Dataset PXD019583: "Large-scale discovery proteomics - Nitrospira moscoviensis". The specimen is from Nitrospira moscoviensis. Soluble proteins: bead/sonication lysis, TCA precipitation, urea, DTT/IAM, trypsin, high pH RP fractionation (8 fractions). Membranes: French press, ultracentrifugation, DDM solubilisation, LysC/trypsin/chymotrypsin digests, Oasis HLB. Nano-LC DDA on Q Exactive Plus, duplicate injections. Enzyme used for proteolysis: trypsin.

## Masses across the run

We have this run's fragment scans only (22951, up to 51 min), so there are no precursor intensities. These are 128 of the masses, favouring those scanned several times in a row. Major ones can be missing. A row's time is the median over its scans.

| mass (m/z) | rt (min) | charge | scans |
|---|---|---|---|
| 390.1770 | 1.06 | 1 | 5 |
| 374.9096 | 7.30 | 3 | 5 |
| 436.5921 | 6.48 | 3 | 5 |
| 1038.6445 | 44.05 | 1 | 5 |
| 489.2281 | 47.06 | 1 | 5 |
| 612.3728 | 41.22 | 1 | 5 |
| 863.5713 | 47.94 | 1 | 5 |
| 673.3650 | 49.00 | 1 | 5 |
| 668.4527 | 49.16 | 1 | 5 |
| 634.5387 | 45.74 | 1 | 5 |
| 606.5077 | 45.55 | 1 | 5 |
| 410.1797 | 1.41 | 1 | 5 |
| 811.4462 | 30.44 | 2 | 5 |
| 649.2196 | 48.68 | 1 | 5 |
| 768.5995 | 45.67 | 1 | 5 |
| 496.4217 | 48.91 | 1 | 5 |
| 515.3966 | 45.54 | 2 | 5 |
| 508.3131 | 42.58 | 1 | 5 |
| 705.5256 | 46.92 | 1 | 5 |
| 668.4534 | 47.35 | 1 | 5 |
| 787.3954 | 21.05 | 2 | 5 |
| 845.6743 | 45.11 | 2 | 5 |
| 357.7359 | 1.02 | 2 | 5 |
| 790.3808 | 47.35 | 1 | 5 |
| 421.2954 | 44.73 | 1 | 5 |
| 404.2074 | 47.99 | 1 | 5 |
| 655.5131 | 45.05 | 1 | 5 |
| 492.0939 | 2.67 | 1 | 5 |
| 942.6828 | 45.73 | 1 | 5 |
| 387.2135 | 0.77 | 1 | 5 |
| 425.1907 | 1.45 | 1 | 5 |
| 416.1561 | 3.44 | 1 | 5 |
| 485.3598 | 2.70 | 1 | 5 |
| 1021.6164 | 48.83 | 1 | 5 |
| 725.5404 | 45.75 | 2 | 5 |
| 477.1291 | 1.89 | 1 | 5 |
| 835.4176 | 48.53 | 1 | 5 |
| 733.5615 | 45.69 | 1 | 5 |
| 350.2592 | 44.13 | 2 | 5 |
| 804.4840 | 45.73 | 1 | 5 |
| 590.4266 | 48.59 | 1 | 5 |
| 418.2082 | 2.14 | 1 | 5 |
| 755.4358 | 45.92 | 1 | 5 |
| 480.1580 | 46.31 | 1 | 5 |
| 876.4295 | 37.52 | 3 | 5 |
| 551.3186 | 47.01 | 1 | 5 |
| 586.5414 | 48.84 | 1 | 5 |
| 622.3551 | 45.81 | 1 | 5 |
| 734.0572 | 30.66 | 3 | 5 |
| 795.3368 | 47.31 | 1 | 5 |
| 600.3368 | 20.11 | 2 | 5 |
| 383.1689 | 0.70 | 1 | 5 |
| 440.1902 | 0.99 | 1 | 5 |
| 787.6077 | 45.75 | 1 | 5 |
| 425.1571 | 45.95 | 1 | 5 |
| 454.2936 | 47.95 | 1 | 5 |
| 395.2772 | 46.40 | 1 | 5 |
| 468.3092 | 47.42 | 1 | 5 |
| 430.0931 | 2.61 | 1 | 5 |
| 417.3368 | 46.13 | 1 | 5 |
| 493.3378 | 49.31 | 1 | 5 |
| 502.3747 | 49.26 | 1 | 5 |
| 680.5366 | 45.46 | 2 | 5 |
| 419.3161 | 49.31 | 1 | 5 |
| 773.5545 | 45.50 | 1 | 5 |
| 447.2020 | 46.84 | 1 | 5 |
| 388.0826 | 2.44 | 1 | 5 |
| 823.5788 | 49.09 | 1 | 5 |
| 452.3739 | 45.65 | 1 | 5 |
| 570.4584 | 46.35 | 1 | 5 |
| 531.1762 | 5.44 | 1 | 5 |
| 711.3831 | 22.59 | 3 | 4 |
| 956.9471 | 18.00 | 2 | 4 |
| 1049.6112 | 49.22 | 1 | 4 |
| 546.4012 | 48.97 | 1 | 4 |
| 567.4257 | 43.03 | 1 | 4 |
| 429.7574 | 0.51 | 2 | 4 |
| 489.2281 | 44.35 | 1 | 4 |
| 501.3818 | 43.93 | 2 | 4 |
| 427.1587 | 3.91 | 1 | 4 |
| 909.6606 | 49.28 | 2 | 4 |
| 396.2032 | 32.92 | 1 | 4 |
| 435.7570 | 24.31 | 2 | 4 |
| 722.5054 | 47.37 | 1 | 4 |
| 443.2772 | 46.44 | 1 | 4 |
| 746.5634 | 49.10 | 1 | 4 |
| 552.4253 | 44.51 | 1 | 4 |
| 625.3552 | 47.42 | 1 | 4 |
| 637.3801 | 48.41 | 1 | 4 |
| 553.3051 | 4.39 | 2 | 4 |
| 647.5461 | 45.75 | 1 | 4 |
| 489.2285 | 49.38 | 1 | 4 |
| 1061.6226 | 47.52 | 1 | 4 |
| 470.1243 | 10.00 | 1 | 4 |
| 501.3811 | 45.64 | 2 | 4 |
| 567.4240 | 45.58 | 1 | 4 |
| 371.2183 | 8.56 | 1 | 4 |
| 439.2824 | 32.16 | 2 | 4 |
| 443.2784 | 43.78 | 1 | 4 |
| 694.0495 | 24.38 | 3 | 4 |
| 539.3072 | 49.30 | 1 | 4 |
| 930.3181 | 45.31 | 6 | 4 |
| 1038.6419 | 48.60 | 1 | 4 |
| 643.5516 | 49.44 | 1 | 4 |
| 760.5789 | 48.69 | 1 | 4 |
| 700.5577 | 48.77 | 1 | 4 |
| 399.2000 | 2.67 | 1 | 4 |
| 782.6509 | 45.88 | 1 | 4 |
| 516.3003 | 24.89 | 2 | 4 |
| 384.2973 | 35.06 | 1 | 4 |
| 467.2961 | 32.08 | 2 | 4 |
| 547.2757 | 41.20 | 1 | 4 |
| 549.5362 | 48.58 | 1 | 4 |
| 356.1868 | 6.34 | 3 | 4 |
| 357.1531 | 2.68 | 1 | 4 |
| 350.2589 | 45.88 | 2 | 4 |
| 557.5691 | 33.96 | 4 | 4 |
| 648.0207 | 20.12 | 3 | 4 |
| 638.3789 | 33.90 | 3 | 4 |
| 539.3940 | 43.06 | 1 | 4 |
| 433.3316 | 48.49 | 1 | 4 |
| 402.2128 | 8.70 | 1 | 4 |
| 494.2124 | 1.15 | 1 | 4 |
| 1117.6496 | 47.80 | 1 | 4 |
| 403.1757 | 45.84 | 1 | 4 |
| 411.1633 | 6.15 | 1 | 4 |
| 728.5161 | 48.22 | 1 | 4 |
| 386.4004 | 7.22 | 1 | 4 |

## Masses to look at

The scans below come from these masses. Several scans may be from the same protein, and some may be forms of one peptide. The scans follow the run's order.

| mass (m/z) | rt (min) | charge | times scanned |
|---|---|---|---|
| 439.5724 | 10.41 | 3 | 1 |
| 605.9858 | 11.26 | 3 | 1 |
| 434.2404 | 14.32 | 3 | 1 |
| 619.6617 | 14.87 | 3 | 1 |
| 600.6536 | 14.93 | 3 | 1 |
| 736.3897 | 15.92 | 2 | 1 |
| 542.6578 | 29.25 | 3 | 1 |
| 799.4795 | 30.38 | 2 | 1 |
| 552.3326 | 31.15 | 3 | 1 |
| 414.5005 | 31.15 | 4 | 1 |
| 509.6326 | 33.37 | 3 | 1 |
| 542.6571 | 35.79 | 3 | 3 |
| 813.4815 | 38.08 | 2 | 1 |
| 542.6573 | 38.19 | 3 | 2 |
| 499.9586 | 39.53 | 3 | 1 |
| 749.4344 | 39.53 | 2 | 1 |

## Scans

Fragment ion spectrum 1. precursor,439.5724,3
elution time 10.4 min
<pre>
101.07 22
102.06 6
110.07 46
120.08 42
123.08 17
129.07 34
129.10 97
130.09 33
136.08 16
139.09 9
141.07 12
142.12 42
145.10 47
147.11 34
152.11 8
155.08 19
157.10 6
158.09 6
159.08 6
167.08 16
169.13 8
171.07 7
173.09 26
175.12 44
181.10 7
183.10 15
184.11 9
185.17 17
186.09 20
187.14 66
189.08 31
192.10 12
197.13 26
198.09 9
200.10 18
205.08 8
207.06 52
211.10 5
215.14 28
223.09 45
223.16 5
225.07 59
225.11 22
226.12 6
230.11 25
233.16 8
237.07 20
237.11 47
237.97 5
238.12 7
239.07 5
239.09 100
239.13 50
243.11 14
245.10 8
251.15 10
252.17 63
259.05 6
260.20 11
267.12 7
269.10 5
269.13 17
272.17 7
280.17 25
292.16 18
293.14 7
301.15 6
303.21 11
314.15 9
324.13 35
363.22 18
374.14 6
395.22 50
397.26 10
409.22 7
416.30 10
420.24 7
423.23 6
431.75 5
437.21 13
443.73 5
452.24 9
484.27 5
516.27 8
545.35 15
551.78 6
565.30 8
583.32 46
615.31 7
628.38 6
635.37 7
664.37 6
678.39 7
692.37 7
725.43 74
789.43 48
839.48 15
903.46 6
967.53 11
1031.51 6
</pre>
Rank 1: ITAGANPM[+15.9949]EIKR
Reliability: almost certain, 99%
Other contenders: none in contention
What each peak is: 175.12 -> y1, 303.21 -> y2, 416.30 -> y3, 545.35 -> y4, 692.37 -> y5, 789.43 -> y6, 395.22 -> y6++, 903.46 -> y7, 452.24 -> y7++, 1031.51 -> y9, 516.27 -> y9++, 551.78 -> y10++, 215.14 -> b2, 158.09 -> y1-NH3, 628.38 -> y5-CH4SO, 725.43 -> y6-CH4SO, 363.22 -> y6-CH4SO++, 839.48 -> y7-CH4SO, 420.24 -> y7-CH4SO++, 443.73 -> y7-NH3++, 967.53 -> y9-CH4SO, 484.27 -> y9-CH4SO++, 197.13 -> b2-H2O, 187.14 -> a2, 102.06 -> imm E

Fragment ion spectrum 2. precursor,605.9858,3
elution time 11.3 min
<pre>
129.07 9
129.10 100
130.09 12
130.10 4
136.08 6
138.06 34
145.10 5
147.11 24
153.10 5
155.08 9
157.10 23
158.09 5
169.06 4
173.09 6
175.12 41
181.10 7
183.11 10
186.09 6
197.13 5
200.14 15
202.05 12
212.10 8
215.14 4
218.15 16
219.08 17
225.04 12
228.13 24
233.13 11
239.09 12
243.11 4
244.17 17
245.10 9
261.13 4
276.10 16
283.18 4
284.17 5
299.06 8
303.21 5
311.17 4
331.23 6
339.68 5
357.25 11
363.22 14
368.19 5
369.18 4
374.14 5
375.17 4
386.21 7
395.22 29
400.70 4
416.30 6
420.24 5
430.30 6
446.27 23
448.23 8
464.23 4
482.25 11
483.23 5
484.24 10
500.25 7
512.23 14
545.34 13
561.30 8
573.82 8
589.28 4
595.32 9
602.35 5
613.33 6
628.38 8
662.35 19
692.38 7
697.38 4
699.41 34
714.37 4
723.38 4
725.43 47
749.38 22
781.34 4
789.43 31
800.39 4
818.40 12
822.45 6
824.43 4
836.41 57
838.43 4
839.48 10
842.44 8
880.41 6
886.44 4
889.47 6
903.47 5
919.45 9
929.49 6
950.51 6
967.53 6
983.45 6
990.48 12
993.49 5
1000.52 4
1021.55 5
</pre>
Against scan 1, this peptide measures about 499.24 Da heavier. Shared peaks include that scan's y1, y2, y3, y4, y5, y6, y6++ and y7. Moved by the same mass: that scan's b2 to 714.37 (b7 here).
Rank 1: EGAKNITAGANPM[+15.9949]EIKR
Reliability: almost certain, 99%
Other contenders: none in contention
What each peak is: 175.12 -> y1, 303.21 -> y2, 416.30 -> y3, 545.34 -> y4, 692.38 -> y5, 789.43 -> y6, 395.22 -> y6++, 903.47 -> y7, 386.21 -> b4, 500.25 -> b5, 613.33 -> b6, 714.37 -> b7, 842.44 -> b9, 158.09 -> y1-NH3, 200.14 -> y3-NH3++, 628.38 -> y5-CH4SO, 725.43 -> y6-CH4SO, 363.22 -> y6-CH4SO++, 839.48 -> y7-CH4SO, 886.44 -> y7-NH3, 967.53 -> y9-CH4SO, 169.06 -> b2-H2O, 368.19 -> b4-H2O, 369.18 -> b4-NH3, 595.32 -> b6-H2O, 824.43 -> b9-H2O, 448.23 -> b10-H2O++, 243.11 -> int. GAN, 374.14 -> int. PM[+15.9949]E
Apparently also in the isolation window: GAM[+15.9949]VHPGDVLAK, 2+, precursor 605.82. Ions: 129.07 -> b2, 147.11 -> y1, 218.15 -> y2, 276.10 -> b3, 331.23 -> y3, 375.17 -> b4, 430.30 -> y4, 512.23 -> b5, 602.35 -> y6, 699.41 -> y7, 993.49 -> b10

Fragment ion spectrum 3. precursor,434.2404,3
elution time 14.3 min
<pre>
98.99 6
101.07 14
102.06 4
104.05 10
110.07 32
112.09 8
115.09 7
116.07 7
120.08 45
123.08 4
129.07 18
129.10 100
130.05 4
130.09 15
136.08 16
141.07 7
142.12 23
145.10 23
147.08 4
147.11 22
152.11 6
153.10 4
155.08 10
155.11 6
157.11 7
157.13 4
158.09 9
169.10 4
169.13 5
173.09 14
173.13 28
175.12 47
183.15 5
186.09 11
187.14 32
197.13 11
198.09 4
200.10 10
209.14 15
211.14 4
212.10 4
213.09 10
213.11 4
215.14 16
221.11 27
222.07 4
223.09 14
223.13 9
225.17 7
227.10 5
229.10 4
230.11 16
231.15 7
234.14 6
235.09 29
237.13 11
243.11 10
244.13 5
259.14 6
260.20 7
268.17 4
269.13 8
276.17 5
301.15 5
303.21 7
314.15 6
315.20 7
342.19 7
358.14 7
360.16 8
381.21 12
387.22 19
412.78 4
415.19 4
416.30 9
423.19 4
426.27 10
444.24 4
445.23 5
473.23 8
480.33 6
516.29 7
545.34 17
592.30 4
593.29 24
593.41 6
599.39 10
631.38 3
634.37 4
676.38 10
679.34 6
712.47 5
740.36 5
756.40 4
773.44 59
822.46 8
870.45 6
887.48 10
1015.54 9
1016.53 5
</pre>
Relative to scan 1, this peptide measures about 16.00 Da lighter. Recurring here: that scan's b2, y1, y2, y3 and y4. Moved by the same mass, divided by the ion's charge: that scan's y5 to 676.38, y6 to 773.44, y6++ to 387.22, y7 to 887.48, y7++ to 444.24.
Rank 1: ITAGANPMEIKR
Reliability: almost certain, 99%
Other contenders: none in contention
What each peak is: 175.12 -> y1, 303.21 -> y2, 152.11 -> y2++, 416.30 -> y3, 545.34 -> y4, 676.38 -> y5, 773.44 -> y6, 387.22 -> y6++, 887.48 -> y7, 444.24 -> y7++, 1015.54 -> y9, 215.14 -> b2, 157.11 -> y1-H2O, 158.09 -> y1-NH3, 870.45 -> y7-NH3, 197.13 -> b2-H2O, 268.17 -> b3-H2O, 187.14 -> a2, 200.10 -> int. AGA, 212.10 -> int. TAG-H2O, 230.11 -> int. TAG, 243.11 -> int. GAN, 301.15 -> int. TAGA, 314.15 -> int. AGAN, 358.14 -> int. PME, 102.06 -> imm E, 104.05 -> imm M, 112.09 -> imm R-NH3

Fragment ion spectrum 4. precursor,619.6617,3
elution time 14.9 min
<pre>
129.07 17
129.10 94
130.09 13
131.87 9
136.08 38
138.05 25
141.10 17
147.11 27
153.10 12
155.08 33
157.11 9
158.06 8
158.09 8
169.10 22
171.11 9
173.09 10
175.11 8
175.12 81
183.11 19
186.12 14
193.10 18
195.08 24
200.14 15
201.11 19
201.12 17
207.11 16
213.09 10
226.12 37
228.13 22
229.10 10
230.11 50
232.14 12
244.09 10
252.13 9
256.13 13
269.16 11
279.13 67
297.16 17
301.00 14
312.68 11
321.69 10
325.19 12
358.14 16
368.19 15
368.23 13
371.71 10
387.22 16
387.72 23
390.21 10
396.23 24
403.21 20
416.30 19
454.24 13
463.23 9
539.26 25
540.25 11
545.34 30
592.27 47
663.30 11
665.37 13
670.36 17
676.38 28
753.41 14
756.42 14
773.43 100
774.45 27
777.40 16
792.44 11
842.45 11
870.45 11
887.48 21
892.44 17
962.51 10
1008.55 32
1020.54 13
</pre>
Compared with scan 2, this peptide measures about 41.03 Da heavier. The peaks in common include that scan's y1, y3 and y4.
Rank 1: [+57.0215]-EGAKNITAGANPMEIKR
Reliability: more likely than not, 70%
Other contenders: none in contention
What each peak is: 175.12 -> y1, 416.30 -> y3, 545.34 -> y4, 676.38 -> y5, 773.43 -> y6, 387.22 -> y6++, 887.48 -> y7, 244.09 -> b2, 279.13 -> b5++, 670.36 -> b6, 842.45 -> b8, 157.11 -> y1-H2O, 158.09 -> y1-NH3, 200.14 -> y3-NH3++, 756.42 -> y6-NH3, 870.45 -> y7-NH3, 539.26 -> b5-H2O, 230.11 -> int. TAG, 358.14 -> int. PME

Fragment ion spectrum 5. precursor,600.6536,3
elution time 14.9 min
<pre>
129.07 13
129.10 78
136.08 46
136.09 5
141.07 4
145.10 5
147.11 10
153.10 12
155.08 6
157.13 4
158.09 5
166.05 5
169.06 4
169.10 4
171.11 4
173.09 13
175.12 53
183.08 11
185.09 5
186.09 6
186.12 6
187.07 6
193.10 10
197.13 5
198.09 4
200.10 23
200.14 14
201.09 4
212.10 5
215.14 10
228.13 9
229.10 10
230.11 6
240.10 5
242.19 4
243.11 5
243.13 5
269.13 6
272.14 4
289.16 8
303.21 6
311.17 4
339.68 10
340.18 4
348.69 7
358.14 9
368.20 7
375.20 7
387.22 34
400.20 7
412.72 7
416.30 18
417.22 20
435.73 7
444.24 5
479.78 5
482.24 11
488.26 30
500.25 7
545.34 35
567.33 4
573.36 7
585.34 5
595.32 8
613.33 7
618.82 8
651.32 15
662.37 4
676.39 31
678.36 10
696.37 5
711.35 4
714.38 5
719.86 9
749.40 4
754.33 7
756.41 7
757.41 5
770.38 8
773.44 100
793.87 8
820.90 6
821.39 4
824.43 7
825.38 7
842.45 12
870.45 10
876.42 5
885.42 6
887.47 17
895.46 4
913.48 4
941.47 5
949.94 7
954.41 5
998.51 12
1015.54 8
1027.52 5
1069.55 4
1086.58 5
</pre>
Against scan 2, this peptide measures about 16.00 Da lighter. Recurring here: that scan's b5, b6, b7, y1, y2, y3 and y4. Shifted by that mass, divided by the ion's charge: scan 2's y5 to 676.39, y6 to 773.44, y6++ to 387.22, y7 to 887.47.
Rank 1: EGAKNITAGANPMEIKR
Reliability: almost certain, 99%
Other contenders: none in contention
What each peak is: 175.12 -> y1, 303.21 -> y2, 416.30 -> y3, 545.34 -> y4, 676.39 -> y5, 773.44 -> y6, 387.22 -> y6++, 887.47 -> y7, 444.24 -> y7++, 1015.54 -> y9, 1086.58 -> y10, 187.07 -> b2, 500.25 -> b5, 613.33 -> b6, 714.38 -> b7, 913.48 -> b10, 1027.52 -> b11, 158.09 -> y1-NH3, 200.14 -> y3-NH3++, 756.41 -> y6-NH3, 870.45 -> y7-NH3, 435.73 -> y7-NH3++, 998.51 -> y9-NH3, 1069.55 -> y10-NH3, 169.06 -> b2-H2O, 240.10 -> b3-H2O, 368.20 -> b4-H2O, 185.09 -> b4-NH3++, 482.24 -> b5-H2O, 595.32 -> b6-H2O, 696.37 -> b7-H2O, 348.69 -> b7-H2O++, 824.43 -> b9-H2O, 412.72 -> b9-H2O++, 895.46 -> b10-H2O, 230.11 -> a3, 585.34 -> a6, 129.07 -> int. GA, 145.10 -> int. TA-CO, 155.08 -> int. TA-H2O, 173.09 -> int. TA, 186.09 -> int. AN, 197.13 -> int. IT-H2O, 200.10 -> int. AGA, 212.10 -> int. NP, 215.14 -> int. IT, 228.13 -> int. NI, 229.10 -> int. PM, 242.19 -> int. IK, 243.11 -> int. GAN, 243.13 -> int. EI, 358.14 -> int. PME

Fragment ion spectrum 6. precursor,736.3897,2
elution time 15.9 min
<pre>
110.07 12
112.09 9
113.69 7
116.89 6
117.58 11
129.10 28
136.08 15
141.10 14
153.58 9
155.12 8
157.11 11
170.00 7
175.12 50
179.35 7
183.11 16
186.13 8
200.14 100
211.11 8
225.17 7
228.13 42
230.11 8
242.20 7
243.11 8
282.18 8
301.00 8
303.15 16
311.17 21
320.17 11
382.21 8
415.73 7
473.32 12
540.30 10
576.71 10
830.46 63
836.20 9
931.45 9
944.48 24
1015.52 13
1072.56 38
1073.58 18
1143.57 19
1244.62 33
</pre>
Rank 1: NITAGANPMEIK[+57.0215]R
Reliability: more likely than not, 70%
Other contenders: none in contention
What each peak is: 175.12 -> y1, 473.32 -> y3, 830.46 -> y6, 415.73 -> y6++, 944.48 -> y7, 1015.52 -> y8, 1072.56 -> y9, 1143.57 -> y10, 1244.62 -> y11, 228.13 -> b2, 157.11 -> y1-H2O, 211.11 -> b2-NH3, 311.17 -> b3-H2O, 382.21 -> b4-H2O, 200.14 -> a2, 230.11 -> int. TAG, 112.09 -> imm R-NH3

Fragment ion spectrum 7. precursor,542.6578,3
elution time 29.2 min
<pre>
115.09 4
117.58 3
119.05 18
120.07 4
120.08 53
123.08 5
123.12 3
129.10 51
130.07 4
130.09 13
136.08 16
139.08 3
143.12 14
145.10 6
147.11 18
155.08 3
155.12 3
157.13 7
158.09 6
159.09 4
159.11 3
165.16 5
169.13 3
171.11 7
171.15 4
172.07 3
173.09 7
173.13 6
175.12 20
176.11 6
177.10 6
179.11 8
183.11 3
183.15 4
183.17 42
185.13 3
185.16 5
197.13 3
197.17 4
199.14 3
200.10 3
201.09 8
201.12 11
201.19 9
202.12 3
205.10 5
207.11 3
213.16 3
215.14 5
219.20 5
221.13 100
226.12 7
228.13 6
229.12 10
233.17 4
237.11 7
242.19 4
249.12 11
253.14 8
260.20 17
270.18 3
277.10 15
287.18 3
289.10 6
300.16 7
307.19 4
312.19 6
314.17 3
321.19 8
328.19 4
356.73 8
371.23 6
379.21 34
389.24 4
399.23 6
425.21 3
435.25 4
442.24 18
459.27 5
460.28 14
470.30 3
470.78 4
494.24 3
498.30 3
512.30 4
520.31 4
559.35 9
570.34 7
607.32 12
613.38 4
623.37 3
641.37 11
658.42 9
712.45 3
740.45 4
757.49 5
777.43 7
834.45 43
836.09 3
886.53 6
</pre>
Rank 1: RGIDKAVEVVVAELK
Reliability: almost certain, 99%
Other contenders: none in contention
What each peak is: 147.11 -> y1, 260.20 -> y2, 389.24 -> y3, 460.28 -> y4, 559.35 -> y5, 658.42 -> y6, 757.49 -> y7, 886.53 -> y8, 442.24 -> b4, 570.34 -> b5, 641.37 -> b6, 321.19 -> b6++, 435.25 -> b8++, 129.10 -> y1-H2O, 130.09 -> y1-NH3, 242.19 -> y2-H2O, 371.23 -> y3-H2O, 520.31 -> y10-NH3++, 425.21 -> b4-NH3, 623.37 -> b6-H2O, 312.19 -> b6-H2O++, 613.38 -> a6

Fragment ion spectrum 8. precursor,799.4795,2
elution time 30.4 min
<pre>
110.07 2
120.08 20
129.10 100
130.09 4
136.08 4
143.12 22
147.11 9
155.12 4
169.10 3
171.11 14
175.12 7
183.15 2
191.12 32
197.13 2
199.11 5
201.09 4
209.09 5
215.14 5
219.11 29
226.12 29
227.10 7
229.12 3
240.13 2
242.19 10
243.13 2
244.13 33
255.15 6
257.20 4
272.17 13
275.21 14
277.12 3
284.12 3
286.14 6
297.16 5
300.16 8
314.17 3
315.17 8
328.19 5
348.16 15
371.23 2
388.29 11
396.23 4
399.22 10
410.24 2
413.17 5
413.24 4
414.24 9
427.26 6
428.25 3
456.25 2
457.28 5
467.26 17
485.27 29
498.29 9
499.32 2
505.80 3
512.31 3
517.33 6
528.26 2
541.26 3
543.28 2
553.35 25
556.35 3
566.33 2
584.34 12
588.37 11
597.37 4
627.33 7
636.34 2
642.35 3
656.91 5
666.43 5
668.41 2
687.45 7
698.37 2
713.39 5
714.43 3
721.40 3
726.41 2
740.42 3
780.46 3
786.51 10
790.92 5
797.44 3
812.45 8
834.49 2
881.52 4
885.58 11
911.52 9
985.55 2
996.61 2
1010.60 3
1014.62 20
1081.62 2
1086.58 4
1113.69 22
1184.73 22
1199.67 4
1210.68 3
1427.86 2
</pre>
Rank 1: GIDKAVEVVVAELKK
Reliability: almost certain, 99%
Other contenders: none in contention
What each peak is: 147.11 -> y1, 275.21 -> y2, 388.29 -> y3, 517.33 -> y4, 588.37 -> y5, 687.45 -> y6, 786.51 -> y7, 885.58 -> y8, 1014.62 -> y9, 1113.69 -> y10, 1184.73 -> y11, 656.91 -> y12++, 714.43 -> y13++, 171.11 -> b2, 286.14 -> b3, 414.24 -> b4, 485.27 -> b5, 584.34 -> b6, 713.39 -> b7, 812.45 -> b8, 911.52 -> b9, 1010.60 -> b10, 505.80 -> b10++, 1081.62 -> b11, 1210.68 -> b12, 129.10 -> y1-H2O, 130.09 -> y1-NH3, 257.20 -> y2-H2O, 499.32 -> y4-H2O, 996.61 -> y9-H2O, 396.23 -> b4-H2O, 467.26 -> b5-H2O, 566.33 -> b6-H2O, 143.12 -> a2, 457.28 -> a5, 556.35 -> a6, 300.16 -> int. AVE, 314.17 -> int. AEL, 315.17 -> int. DKA, 328.19 -> int. VEV, 371.23 -> int. ELK, 399.22 -> int. AVEV, 413.24 -> int. VAEL, 427.26 -> int. VEVV, 428.25 -> int. IDKA

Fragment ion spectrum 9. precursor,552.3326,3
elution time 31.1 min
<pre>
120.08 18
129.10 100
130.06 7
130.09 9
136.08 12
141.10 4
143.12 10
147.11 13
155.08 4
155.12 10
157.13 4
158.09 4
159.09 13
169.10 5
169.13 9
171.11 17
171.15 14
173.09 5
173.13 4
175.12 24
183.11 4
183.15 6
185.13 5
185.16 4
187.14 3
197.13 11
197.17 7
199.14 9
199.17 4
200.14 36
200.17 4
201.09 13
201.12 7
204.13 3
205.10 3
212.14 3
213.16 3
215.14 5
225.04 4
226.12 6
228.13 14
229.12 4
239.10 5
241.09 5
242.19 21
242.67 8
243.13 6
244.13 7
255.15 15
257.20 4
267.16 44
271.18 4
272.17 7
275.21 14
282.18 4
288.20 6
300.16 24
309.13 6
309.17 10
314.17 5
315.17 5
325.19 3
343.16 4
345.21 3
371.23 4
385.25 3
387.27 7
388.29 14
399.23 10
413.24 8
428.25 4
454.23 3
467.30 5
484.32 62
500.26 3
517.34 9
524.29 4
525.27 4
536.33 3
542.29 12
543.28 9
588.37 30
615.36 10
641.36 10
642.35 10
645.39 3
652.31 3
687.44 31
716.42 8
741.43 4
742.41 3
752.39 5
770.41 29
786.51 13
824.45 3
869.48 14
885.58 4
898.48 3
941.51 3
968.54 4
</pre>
Compared with scan 8, the neutral mass is about 57.03 Da heavier. Recurring here: that scan's y1, y2, y3, y4, y5, y6, y7 and y8. Shifted by that mass: scan 8's b3 to 343.16, b5 to 542.29, b6 to 641.36, b7 to 770.41, b8 to 869.48.
Rank 1: [+57.0215]-GIDKAVEVVVAELKK
Reliability: more likely than not, 65%
Other contenders: none in contention
What each peak is: 147.11 -> y1, 275.21 -> y2, 388.29 -> y3, 517.34 -> y4, 588.37 -> y5, 687.44 -> y6, 786.51 -> y7, 885.58 -> y8, 228.13 -> b2, 343.16 -> b3, 542.29 -> b5, 641.36 -> b6, 770.41 -> b7, 869.48 -> b8, 968.54 -> b9, 129.10 -> y1-H2O, 130.09 -> y1-NH3, 257.20 -> y2-H2O, 454.23 -> b4-NH3, 524.29 -> b5-H2O, 525.27 -> b5-NH3, 752.39 -> b7-H2O, 200.14 -> a2, 315.17 -> a3, 742.41 -> a7, 300.16 -> int. AVE, 314.17 -> int. AEL, 371.23 -> int. ELK, 399.23 -> int. AVEV, 413.24 -> int. VAEL, 428.25 -> int. IDKA

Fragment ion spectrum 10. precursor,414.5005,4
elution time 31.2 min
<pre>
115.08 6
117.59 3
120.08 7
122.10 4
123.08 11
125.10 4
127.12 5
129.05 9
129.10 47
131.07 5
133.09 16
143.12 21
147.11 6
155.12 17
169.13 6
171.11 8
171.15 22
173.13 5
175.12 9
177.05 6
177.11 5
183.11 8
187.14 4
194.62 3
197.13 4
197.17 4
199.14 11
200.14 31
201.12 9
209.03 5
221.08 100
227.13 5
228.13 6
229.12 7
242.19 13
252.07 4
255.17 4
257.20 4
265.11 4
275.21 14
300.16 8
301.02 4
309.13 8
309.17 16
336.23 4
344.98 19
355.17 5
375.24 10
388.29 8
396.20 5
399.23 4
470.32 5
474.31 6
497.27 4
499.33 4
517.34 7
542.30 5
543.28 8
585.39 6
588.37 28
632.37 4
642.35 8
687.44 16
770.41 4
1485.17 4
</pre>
Rank 1: [+57.0215]-GIDKAVEVVVAELKK
Reliability: less likely, 35%
Other contenders: GIDK[+57.0215]AVEVVVAELKK, less likely, 25%; GID[+57.0215]KAVEVVVAELKK, less likely, 10%
What each peak is under the best match: 147.11 -> y1, 275.21 -> y2, 388.29 -> y3, 517.34 -> y4, 588.37 -> y5, 687.44 -> y6, 228.13 -> b2, 542.30 -> b5, 770.41 -> b7, 129.10 -> y1-H2O, 257.20 -> y2-H2O, 499.33 -> y4-H2O, 227.13 -> b4-H2O++, 200.14 -> a2, 300.16 -> int. AVE, 399.23 -> int. AVEV

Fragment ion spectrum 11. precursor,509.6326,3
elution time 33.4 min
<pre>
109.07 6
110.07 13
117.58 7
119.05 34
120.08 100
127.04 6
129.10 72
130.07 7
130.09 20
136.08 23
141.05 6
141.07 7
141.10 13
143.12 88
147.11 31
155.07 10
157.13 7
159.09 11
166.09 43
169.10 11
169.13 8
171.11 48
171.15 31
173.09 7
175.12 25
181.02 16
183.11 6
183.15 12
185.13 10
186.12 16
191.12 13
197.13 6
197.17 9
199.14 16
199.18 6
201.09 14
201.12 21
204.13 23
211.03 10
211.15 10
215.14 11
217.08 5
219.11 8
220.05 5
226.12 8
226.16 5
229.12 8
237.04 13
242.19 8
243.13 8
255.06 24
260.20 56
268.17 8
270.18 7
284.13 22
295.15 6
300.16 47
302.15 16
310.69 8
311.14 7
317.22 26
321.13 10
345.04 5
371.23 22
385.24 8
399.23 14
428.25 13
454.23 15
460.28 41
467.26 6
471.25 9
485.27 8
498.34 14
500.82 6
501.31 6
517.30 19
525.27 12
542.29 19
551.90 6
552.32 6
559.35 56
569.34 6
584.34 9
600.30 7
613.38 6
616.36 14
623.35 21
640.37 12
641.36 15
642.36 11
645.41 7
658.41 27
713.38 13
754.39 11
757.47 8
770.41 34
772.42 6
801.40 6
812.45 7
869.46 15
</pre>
Rank 1: GIDK[+57.0215]AVEVVVAELK
Reliability: about even, 45%
Other contenders: GID[+57.0215]KAVEVVVAELK, less likely, 15%; [+57.0215]-GIDKAVEVVVAELK, less likely, 15%
What each peak is under the best match: 147.11 -> y1, 260.20 -> y2, 460.28 -> y4, 559.35 -> y5, 658.41 -> y6, 757.47 -> y7, 171.11 -> b2, 471.25 -> b4, 542.29 -> b5, 641.36 -> b6, 770.41 -> b7, 869.46 -> b8, 129.10 -> y1-H2O, 130.09 -> y1-NH3, 242.19 -> y2-H2O, 371.23 -> y3-H2O, 454.23 -> b4-NH3, 525.27 -> b5-NH3, 623.35 -> b6-H2O, 143.12 -> a2, 270.18 -> int. VVA, 300.16 -> int. AVE, 399.23 -> int. AVEV, 485.27 -> int. IDK[+57.0215]A

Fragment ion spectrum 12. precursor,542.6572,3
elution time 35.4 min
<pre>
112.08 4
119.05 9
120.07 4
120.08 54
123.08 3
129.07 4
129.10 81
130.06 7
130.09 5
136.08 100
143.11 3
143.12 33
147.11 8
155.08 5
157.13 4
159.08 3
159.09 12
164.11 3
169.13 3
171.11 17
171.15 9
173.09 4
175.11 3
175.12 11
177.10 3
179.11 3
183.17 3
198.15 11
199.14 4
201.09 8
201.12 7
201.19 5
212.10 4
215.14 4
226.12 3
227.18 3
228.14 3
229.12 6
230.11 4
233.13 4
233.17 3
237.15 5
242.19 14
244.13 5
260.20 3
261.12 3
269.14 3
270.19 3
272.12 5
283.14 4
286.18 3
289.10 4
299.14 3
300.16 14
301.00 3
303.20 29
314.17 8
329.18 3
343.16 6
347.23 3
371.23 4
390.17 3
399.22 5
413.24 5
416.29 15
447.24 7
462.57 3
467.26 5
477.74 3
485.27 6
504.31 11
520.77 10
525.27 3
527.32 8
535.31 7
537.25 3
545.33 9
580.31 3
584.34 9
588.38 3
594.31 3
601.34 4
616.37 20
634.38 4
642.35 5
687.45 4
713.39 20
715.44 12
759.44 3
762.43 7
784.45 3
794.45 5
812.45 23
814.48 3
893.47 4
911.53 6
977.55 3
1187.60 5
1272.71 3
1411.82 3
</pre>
Compared with scan 8, the neutral mass is about 28.01 Da heavier. The peaks in common include that scan's b2, b5, b6, b7, b8, b9 and y1. Moved by the same mass: scan 8's y3 to 416.29, y4 to 545.33, y5 to 616.37, y6 to 715.44.
Rank 1: GIDKAVEVVVAELK[+27.9949]K
Reliability: highly likely, 90%
Other contenders: none in contention
What each peak is: 147.11 -> y1, 303.20 -> y2, 416.29 -> y3, 545.33 -> y4, 616.37 -> y5, 715.44 -> y6, 171.11 -> b2, 485.27 -> b5, 584.34 -> b6, 713.39 -> b7, 812.45 -> b8, 911.53 -> b9, 129.10 -> y1-H2O, 130.09 -> y1-NH3, 286.18 -> y2-NH3, 527.32 -> y4-H2O, 467.26 -> b5-H2O, 794.45 -> b8-H2O, 143.12 -> a2, 300.16 -> int. AVE, 314.17 -> int. AEL, 399.22 -> int. ELK[+27.9949], 413.24 -> int. VAEL

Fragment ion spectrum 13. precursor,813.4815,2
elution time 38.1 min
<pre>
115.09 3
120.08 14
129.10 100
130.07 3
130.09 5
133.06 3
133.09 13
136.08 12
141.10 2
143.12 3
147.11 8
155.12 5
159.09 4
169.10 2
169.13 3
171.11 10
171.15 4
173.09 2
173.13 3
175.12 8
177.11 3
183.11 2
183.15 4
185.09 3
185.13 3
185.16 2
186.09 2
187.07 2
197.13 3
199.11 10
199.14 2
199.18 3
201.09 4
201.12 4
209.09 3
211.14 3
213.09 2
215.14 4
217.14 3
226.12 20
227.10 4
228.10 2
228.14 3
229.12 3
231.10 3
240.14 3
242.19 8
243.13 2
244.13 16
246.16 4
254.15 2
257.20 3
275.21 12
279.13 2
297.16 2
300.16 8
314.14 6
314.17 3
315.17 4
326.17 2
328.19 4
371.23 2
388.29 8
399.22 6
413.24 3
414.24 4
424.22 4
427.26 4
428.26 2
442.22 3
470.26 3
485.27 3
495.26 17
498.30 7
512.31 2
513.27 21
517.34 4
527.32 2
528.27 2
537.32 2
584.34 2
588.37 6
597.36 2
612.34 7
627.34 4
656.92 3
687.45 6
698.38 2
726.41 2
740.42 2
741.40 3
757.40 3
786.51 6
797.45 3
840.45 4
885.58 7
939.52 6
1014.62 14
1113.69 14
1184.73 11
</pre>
Relative to scan 8, the neutral mass is about 28.00 Da heavier. Shared peaks include scan 8's y5, y6, y7, y8, y9, y10, y11 and y12++. Moved by the same mass: scan 8's b3 to 314.14, b5 to 513.27, b6 to 612.34, b8 to 840.45, b9 to 939.52.
Rank 1: [+27.9949]-GIDKAVEVVVAELKK
Reliability: highly likely, 85%
Other contenders: none in contention
What each peak is: 147.11 -> y1, 275.21 -> y2, 388.29 -> y3, 517.34 -> y4, 588.37 -> y5, 687.45 -> y6, 786.51 -> y7, 885.58 -> y8, 1014.62 -> y9, 1113.69 -> y10, 1184.73 -> y11, 656.92 -> y12++, 199.11 -> b2, 314.14 -> b3, 442.22 -> b4, 513.27 -> b5, 612.34 -> b6, 840.45 -> b8, 939.52 -> b9, 470.26 -> b9++, 740.42 -> b14++, 129.10 -> y1-H2O, 130.09 -> y1-NH3, 257.20 -> y2-H2O, 424.22 -> b4-H2O, 495.26 -> b5-H2O, 171.11 -> a2, 414.24 -> a4, 485.27 -> a5, 584.34 -> a6, 300.16 -> int. AVE, 314.17 -> int. AEL, 315.17 -> int. DKA, 328.19 -> int. VEV, 371.23 -> int. ELK, 399.22 -> int. AVEV, 413.24 -> int. VAEL

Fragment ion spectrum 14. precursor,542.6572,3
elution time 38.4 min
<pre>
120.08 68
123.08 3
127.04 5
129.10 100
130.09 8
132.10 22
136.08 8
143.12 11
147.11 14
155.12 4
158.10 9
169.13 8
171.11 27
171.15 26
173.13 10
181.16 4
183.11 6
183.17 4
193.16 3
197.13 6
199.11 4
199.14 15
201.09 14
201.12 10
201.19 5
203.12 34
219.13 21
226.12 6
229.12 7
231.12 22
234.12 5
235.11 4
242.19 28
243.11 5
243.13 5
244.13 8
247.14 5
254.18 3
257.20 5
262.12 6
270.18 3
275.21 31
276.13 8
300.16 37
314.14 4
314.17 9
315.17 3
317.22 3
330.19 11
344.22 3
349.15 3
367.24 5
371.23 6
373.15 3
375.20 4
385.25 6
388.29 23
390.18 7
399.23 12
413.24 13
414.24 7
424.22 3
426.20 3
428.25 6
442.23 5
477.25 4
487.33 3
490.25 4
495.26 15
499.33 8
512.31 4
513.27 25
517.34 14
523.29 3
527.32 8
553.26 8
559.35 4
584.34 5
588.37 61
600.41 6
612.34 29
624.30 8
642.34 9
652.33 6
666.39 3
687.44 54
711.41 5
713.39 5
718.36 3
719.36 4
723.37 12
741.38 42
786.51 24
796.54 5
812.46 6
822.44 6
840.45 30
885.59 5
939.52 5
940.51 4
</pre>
The same neutral mass as scan 13, in a different charge state and at about the same time. Recurring here: that scan's y1, y2, y3, y4, y5, y6, y7 and y8.
Rank 1: [+27.9949]-GIDKAVEVVVAELKK
Reliability: highly likely, 85%
Other contenders: none in contention
What each peak is: 147.11 -> y1, 275.21 -> y2, 388.29 -> y3, 517.34 -> y4, 588.37 -> y5, 687.44 -> y6, 344.22 -> y6++, 786.51 -> y7, 885.59 -> y8, 199.11 -> b2, 314.14 -> b3, 442.23 -> b4, 513.27 -> b5, 612.34 -> b6, 741.38 -> b7, 840.45 -> b8, 939.52 -> b9, 129.10 -> y1-H2O, 130.09 -> y1-NH3, 257.20 -> y2-H2O, 499.33 -> y4-H2O, 385.25 -> y7-NH3++, 424.22 -> b4-H2O, 495.26 -> b5-H2O, 723.37 -> b7-H2O, 822.44 -> b8-H2O, 171.11 -> a2, 414.24 -> a4, 584.34 -> a6, 713.39 -> a7, 812.46 -> a8, 270.18 -> int. VVA, 300.16 -> int. AVE, 314.17 -> int. AEL, 371.23 -> int. ELK, 399.23 -> int. AVEV, 413.24 -> int. VAEL, 428.25 -> int. IDKA

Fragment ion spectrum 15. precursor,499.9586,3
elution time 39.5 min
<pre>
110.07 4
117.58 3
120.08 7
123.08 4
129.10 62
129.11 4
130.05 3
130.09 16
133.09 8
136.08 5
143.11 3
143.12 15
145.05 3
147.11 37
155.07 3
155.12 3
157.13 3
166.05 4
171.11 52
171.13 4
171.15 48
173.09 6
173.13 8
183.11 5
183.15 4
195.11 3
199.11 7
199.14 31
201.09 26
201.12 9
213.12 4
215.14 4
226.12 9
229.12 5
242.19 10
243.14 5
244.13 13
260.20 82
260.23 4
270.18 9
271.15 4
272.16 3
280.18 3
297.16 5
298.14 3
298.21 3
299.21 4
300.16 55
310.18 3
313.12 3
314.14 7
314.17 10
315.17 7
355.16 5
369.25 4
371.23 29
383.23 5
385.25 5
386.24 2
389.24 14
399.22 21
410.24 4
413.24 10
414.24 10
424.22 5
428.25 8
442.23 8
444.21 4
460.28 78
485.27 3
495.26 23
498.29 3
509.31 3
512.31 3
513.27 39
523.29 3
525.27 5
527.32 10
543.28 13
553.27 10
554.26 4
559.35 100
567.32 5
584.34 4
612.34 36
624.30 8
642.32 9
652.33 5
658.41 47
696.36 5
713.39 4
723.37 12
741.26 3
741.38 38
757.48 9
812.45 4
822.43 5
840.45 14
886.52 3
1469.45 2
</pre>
Relative to scan 13, the neutral mass is about 128.09 Da lighter. Recurring here: that scan's b2, b3, b4, b5, b6, b8 and y1. Moved by the same mass: scan 13's y3 to 260.20 (y2 here), y4 to 389.24 (y3 here), y5 to 460.28 (y4 here), y6 to 559.35 (y5 here), y7 to 658.41 (y6 here).
Rank 1: [+27.9949]-GIDKAVEVVVAELK
Reliability: highly likely, 90%
Other contenders: none in contention
What each peak is: 147.11 -> y1, 260.20 -> y2, 389.24 -> y3, 460.28 -> y4, 559.35 -> y5, 280.18 -> y5++, 658.41 -> y6, 757.48 -> y7, 886.52 -> y8, 199.11 -> b2, 314.14 -> b3, 442.23 -> b4, 513.27 -> b5, 612.34 -> b6, 741.38 -> b7, 840.45 -> b8, 129.10 -> y1-H2O, 130.09 -> y1-NH3, 242.19 -> y2-H2O, 371.23 -> y3-H2O, 424.22 -> b4-H2O, 495.26 -> b5-H2O, 723.37 -> b7-H2O, 822.43 -> b8-H2O, 171.11 -> a2, 414.24 -> a4, 485.27 -> a5, 584.34 -> a6, 713.39 -> a7, 812.45 -> a8, 171.15 -> int. VV-CO, 173.09 -> int. AE-CO, 199.14 -> int. VV, 201.09 -> int. AE, 201.12 -> int. ID-CO, 215.14 -> int. EL-CO, 229.12 -> int. ID, 243.14 -> int. EL, 244.13 -> int. DK, 270.18 -> int. VVA, 298.21 -> int. VVV, 299.21 -> int. KAV, 300.16 -> int. AVE, 314.17 -> int. AEL, 315.17 -> int. DKA, 369.25 -> int. VVVA, 399.22 -> int. AVEV, 413.24 -> int. VAEL, 428.25 -> int. IDKA

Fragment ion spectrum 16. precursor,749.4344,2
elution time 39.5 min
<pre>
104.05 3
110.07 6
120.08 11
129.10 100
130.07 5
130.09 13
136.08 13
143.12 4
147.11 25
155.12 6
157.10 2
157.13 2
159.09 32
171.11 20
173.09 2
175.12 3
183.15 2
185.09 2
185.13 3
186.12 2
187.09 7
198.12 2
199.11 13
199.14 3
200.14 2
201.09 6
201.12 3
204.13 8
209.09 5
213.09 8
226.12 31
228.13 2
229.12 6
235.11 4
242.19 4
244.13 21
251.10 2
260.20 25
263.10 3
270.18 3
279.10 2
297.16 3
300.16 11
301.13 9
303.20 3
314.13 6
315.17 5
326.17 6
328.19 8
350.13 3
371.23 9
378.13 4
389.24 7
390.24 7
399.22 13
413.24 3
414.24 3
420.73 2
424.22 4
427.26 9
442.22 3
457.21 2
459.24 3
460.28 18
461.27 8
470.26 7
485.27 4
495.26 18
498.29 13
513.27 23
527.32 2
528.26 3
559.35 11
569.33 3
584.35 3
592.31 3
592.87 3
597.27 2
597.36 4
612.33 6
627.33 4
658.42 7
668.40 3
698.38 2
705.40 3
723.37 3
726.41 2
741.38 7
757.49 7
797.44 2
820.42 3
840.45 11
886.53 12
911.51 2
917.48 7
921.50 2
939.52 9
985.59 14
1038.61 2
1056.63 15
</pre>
The same neutral mass as scan 15, at another charge and at about the same time. Shared peaks include scan 15's y1, y2, y3, y4, y5, y6, y7 and y8.
Rank 1: [+27.9949]-GIDKAVEVVVAELK
Reliability: highly likely, 85%
Other contenders: none in contention
What each peak is: 147.11 -> y1, 260.20 -> y2, 389.24 -> y3, 460.28 -> y4, 559.35 -> y5, 658.42 -> y6, 757.49 -> y7, 886.53 -> y8, 985.59 -> y9, 1056.63 -> y10, 592.87 -> y11++, 199.11 -> b2, 314.13 -> b3, 513.27 -> b5, 612.33 -> b6, 741.38 -> b7, 840.45 -> b8, 420.73 -> b8++, 939.52 -> b9, 470.26 -> b9++, 129.10 -> y1-H2O, 130.09 -> y1-NH3, 242.19 -> y2-H2O, 371.23 -> y3-H2O, 424.22 -> b4-H2O, 495.26 -> b5-H2O, 723.37 -> b7-H2O, 921.50 -> b9-H2O, 171.11 -> a2, 485.27 -> a5, 270.18 -> int. VVA, 300.16 -> int. AVE, 315.17 -> int. DKA, 328.19 -> int. VEV, 399.22 -> int. AVEV, 414.24 -> int. DKAV, 427.26 -> int. VEVV

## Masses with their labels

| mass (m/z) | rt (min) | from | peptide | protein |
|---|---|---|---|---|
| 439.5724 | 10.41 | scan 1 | ITAGANPM[+15.9949]EIKR | groEL |
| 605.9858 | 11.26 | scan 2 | EGAKNITAGANPM[+15.9949]EIKR | groEL |
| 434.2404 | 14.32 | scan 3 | ITAGANPMEIKR | groEL |
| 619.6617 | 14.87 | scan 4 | [+57.0215]-EGAKNITAGANPMEIKR (uncertain) | groEL, if the peptide is right |
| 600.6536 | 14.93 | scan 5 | EGAKNITAGANPMEIKR | groEL |
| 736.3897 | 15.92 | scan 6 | NITAGANPMEIK[+57.0215]R (uncertain) | groEL, if the peptide is right |
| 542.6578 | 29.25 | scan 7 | RGIDKAVEVVVAELK | groEL |
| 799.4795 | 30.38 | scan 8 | GIDKAVEVVVAELKK | groEL |
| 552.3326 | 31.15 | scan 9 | [+57.0215]-GIDKAVEVVVAELKK (uncertain) | groEL, if the peptide is right |
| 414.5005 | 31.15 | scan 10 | [+57.0215]-GIDKAVEVVVAELKK (only a guess) | groEL, if the peptide is right |
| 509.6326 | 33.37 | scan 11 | GIDK[+57.0215]AVEVVVAELK (only a guess) | groEL, if the peptide is right |
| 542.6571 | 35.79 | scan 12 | GIDKAVEVVVAELK[+27.9949]K | groEL |
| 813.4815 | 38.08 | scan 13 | [+27.9949]-GIDKAVEVVVAELKK | groEL |
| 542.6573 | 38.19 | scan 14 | [+27.9949]-GIDKAVEVVVAELKK | groEL |
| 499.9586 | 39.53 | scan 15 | [+27.9949]-GIDKAVEVVVAELK | groEL |
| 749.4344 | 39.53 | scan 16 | [+27.9949]-GIDKAVEVVVAELK | groEL |

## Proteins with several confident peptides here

- Scans 1, 2, 3, 5, 7, 8, 12, 13, 14, 15 and 16: 5 peptides of Chaperonin GroEL (groEL, A0A0K2G9S5). These scans cover residues 101-132 of its 545 residues. Scans 4, 6, 9, 10 and 11 may belong here too.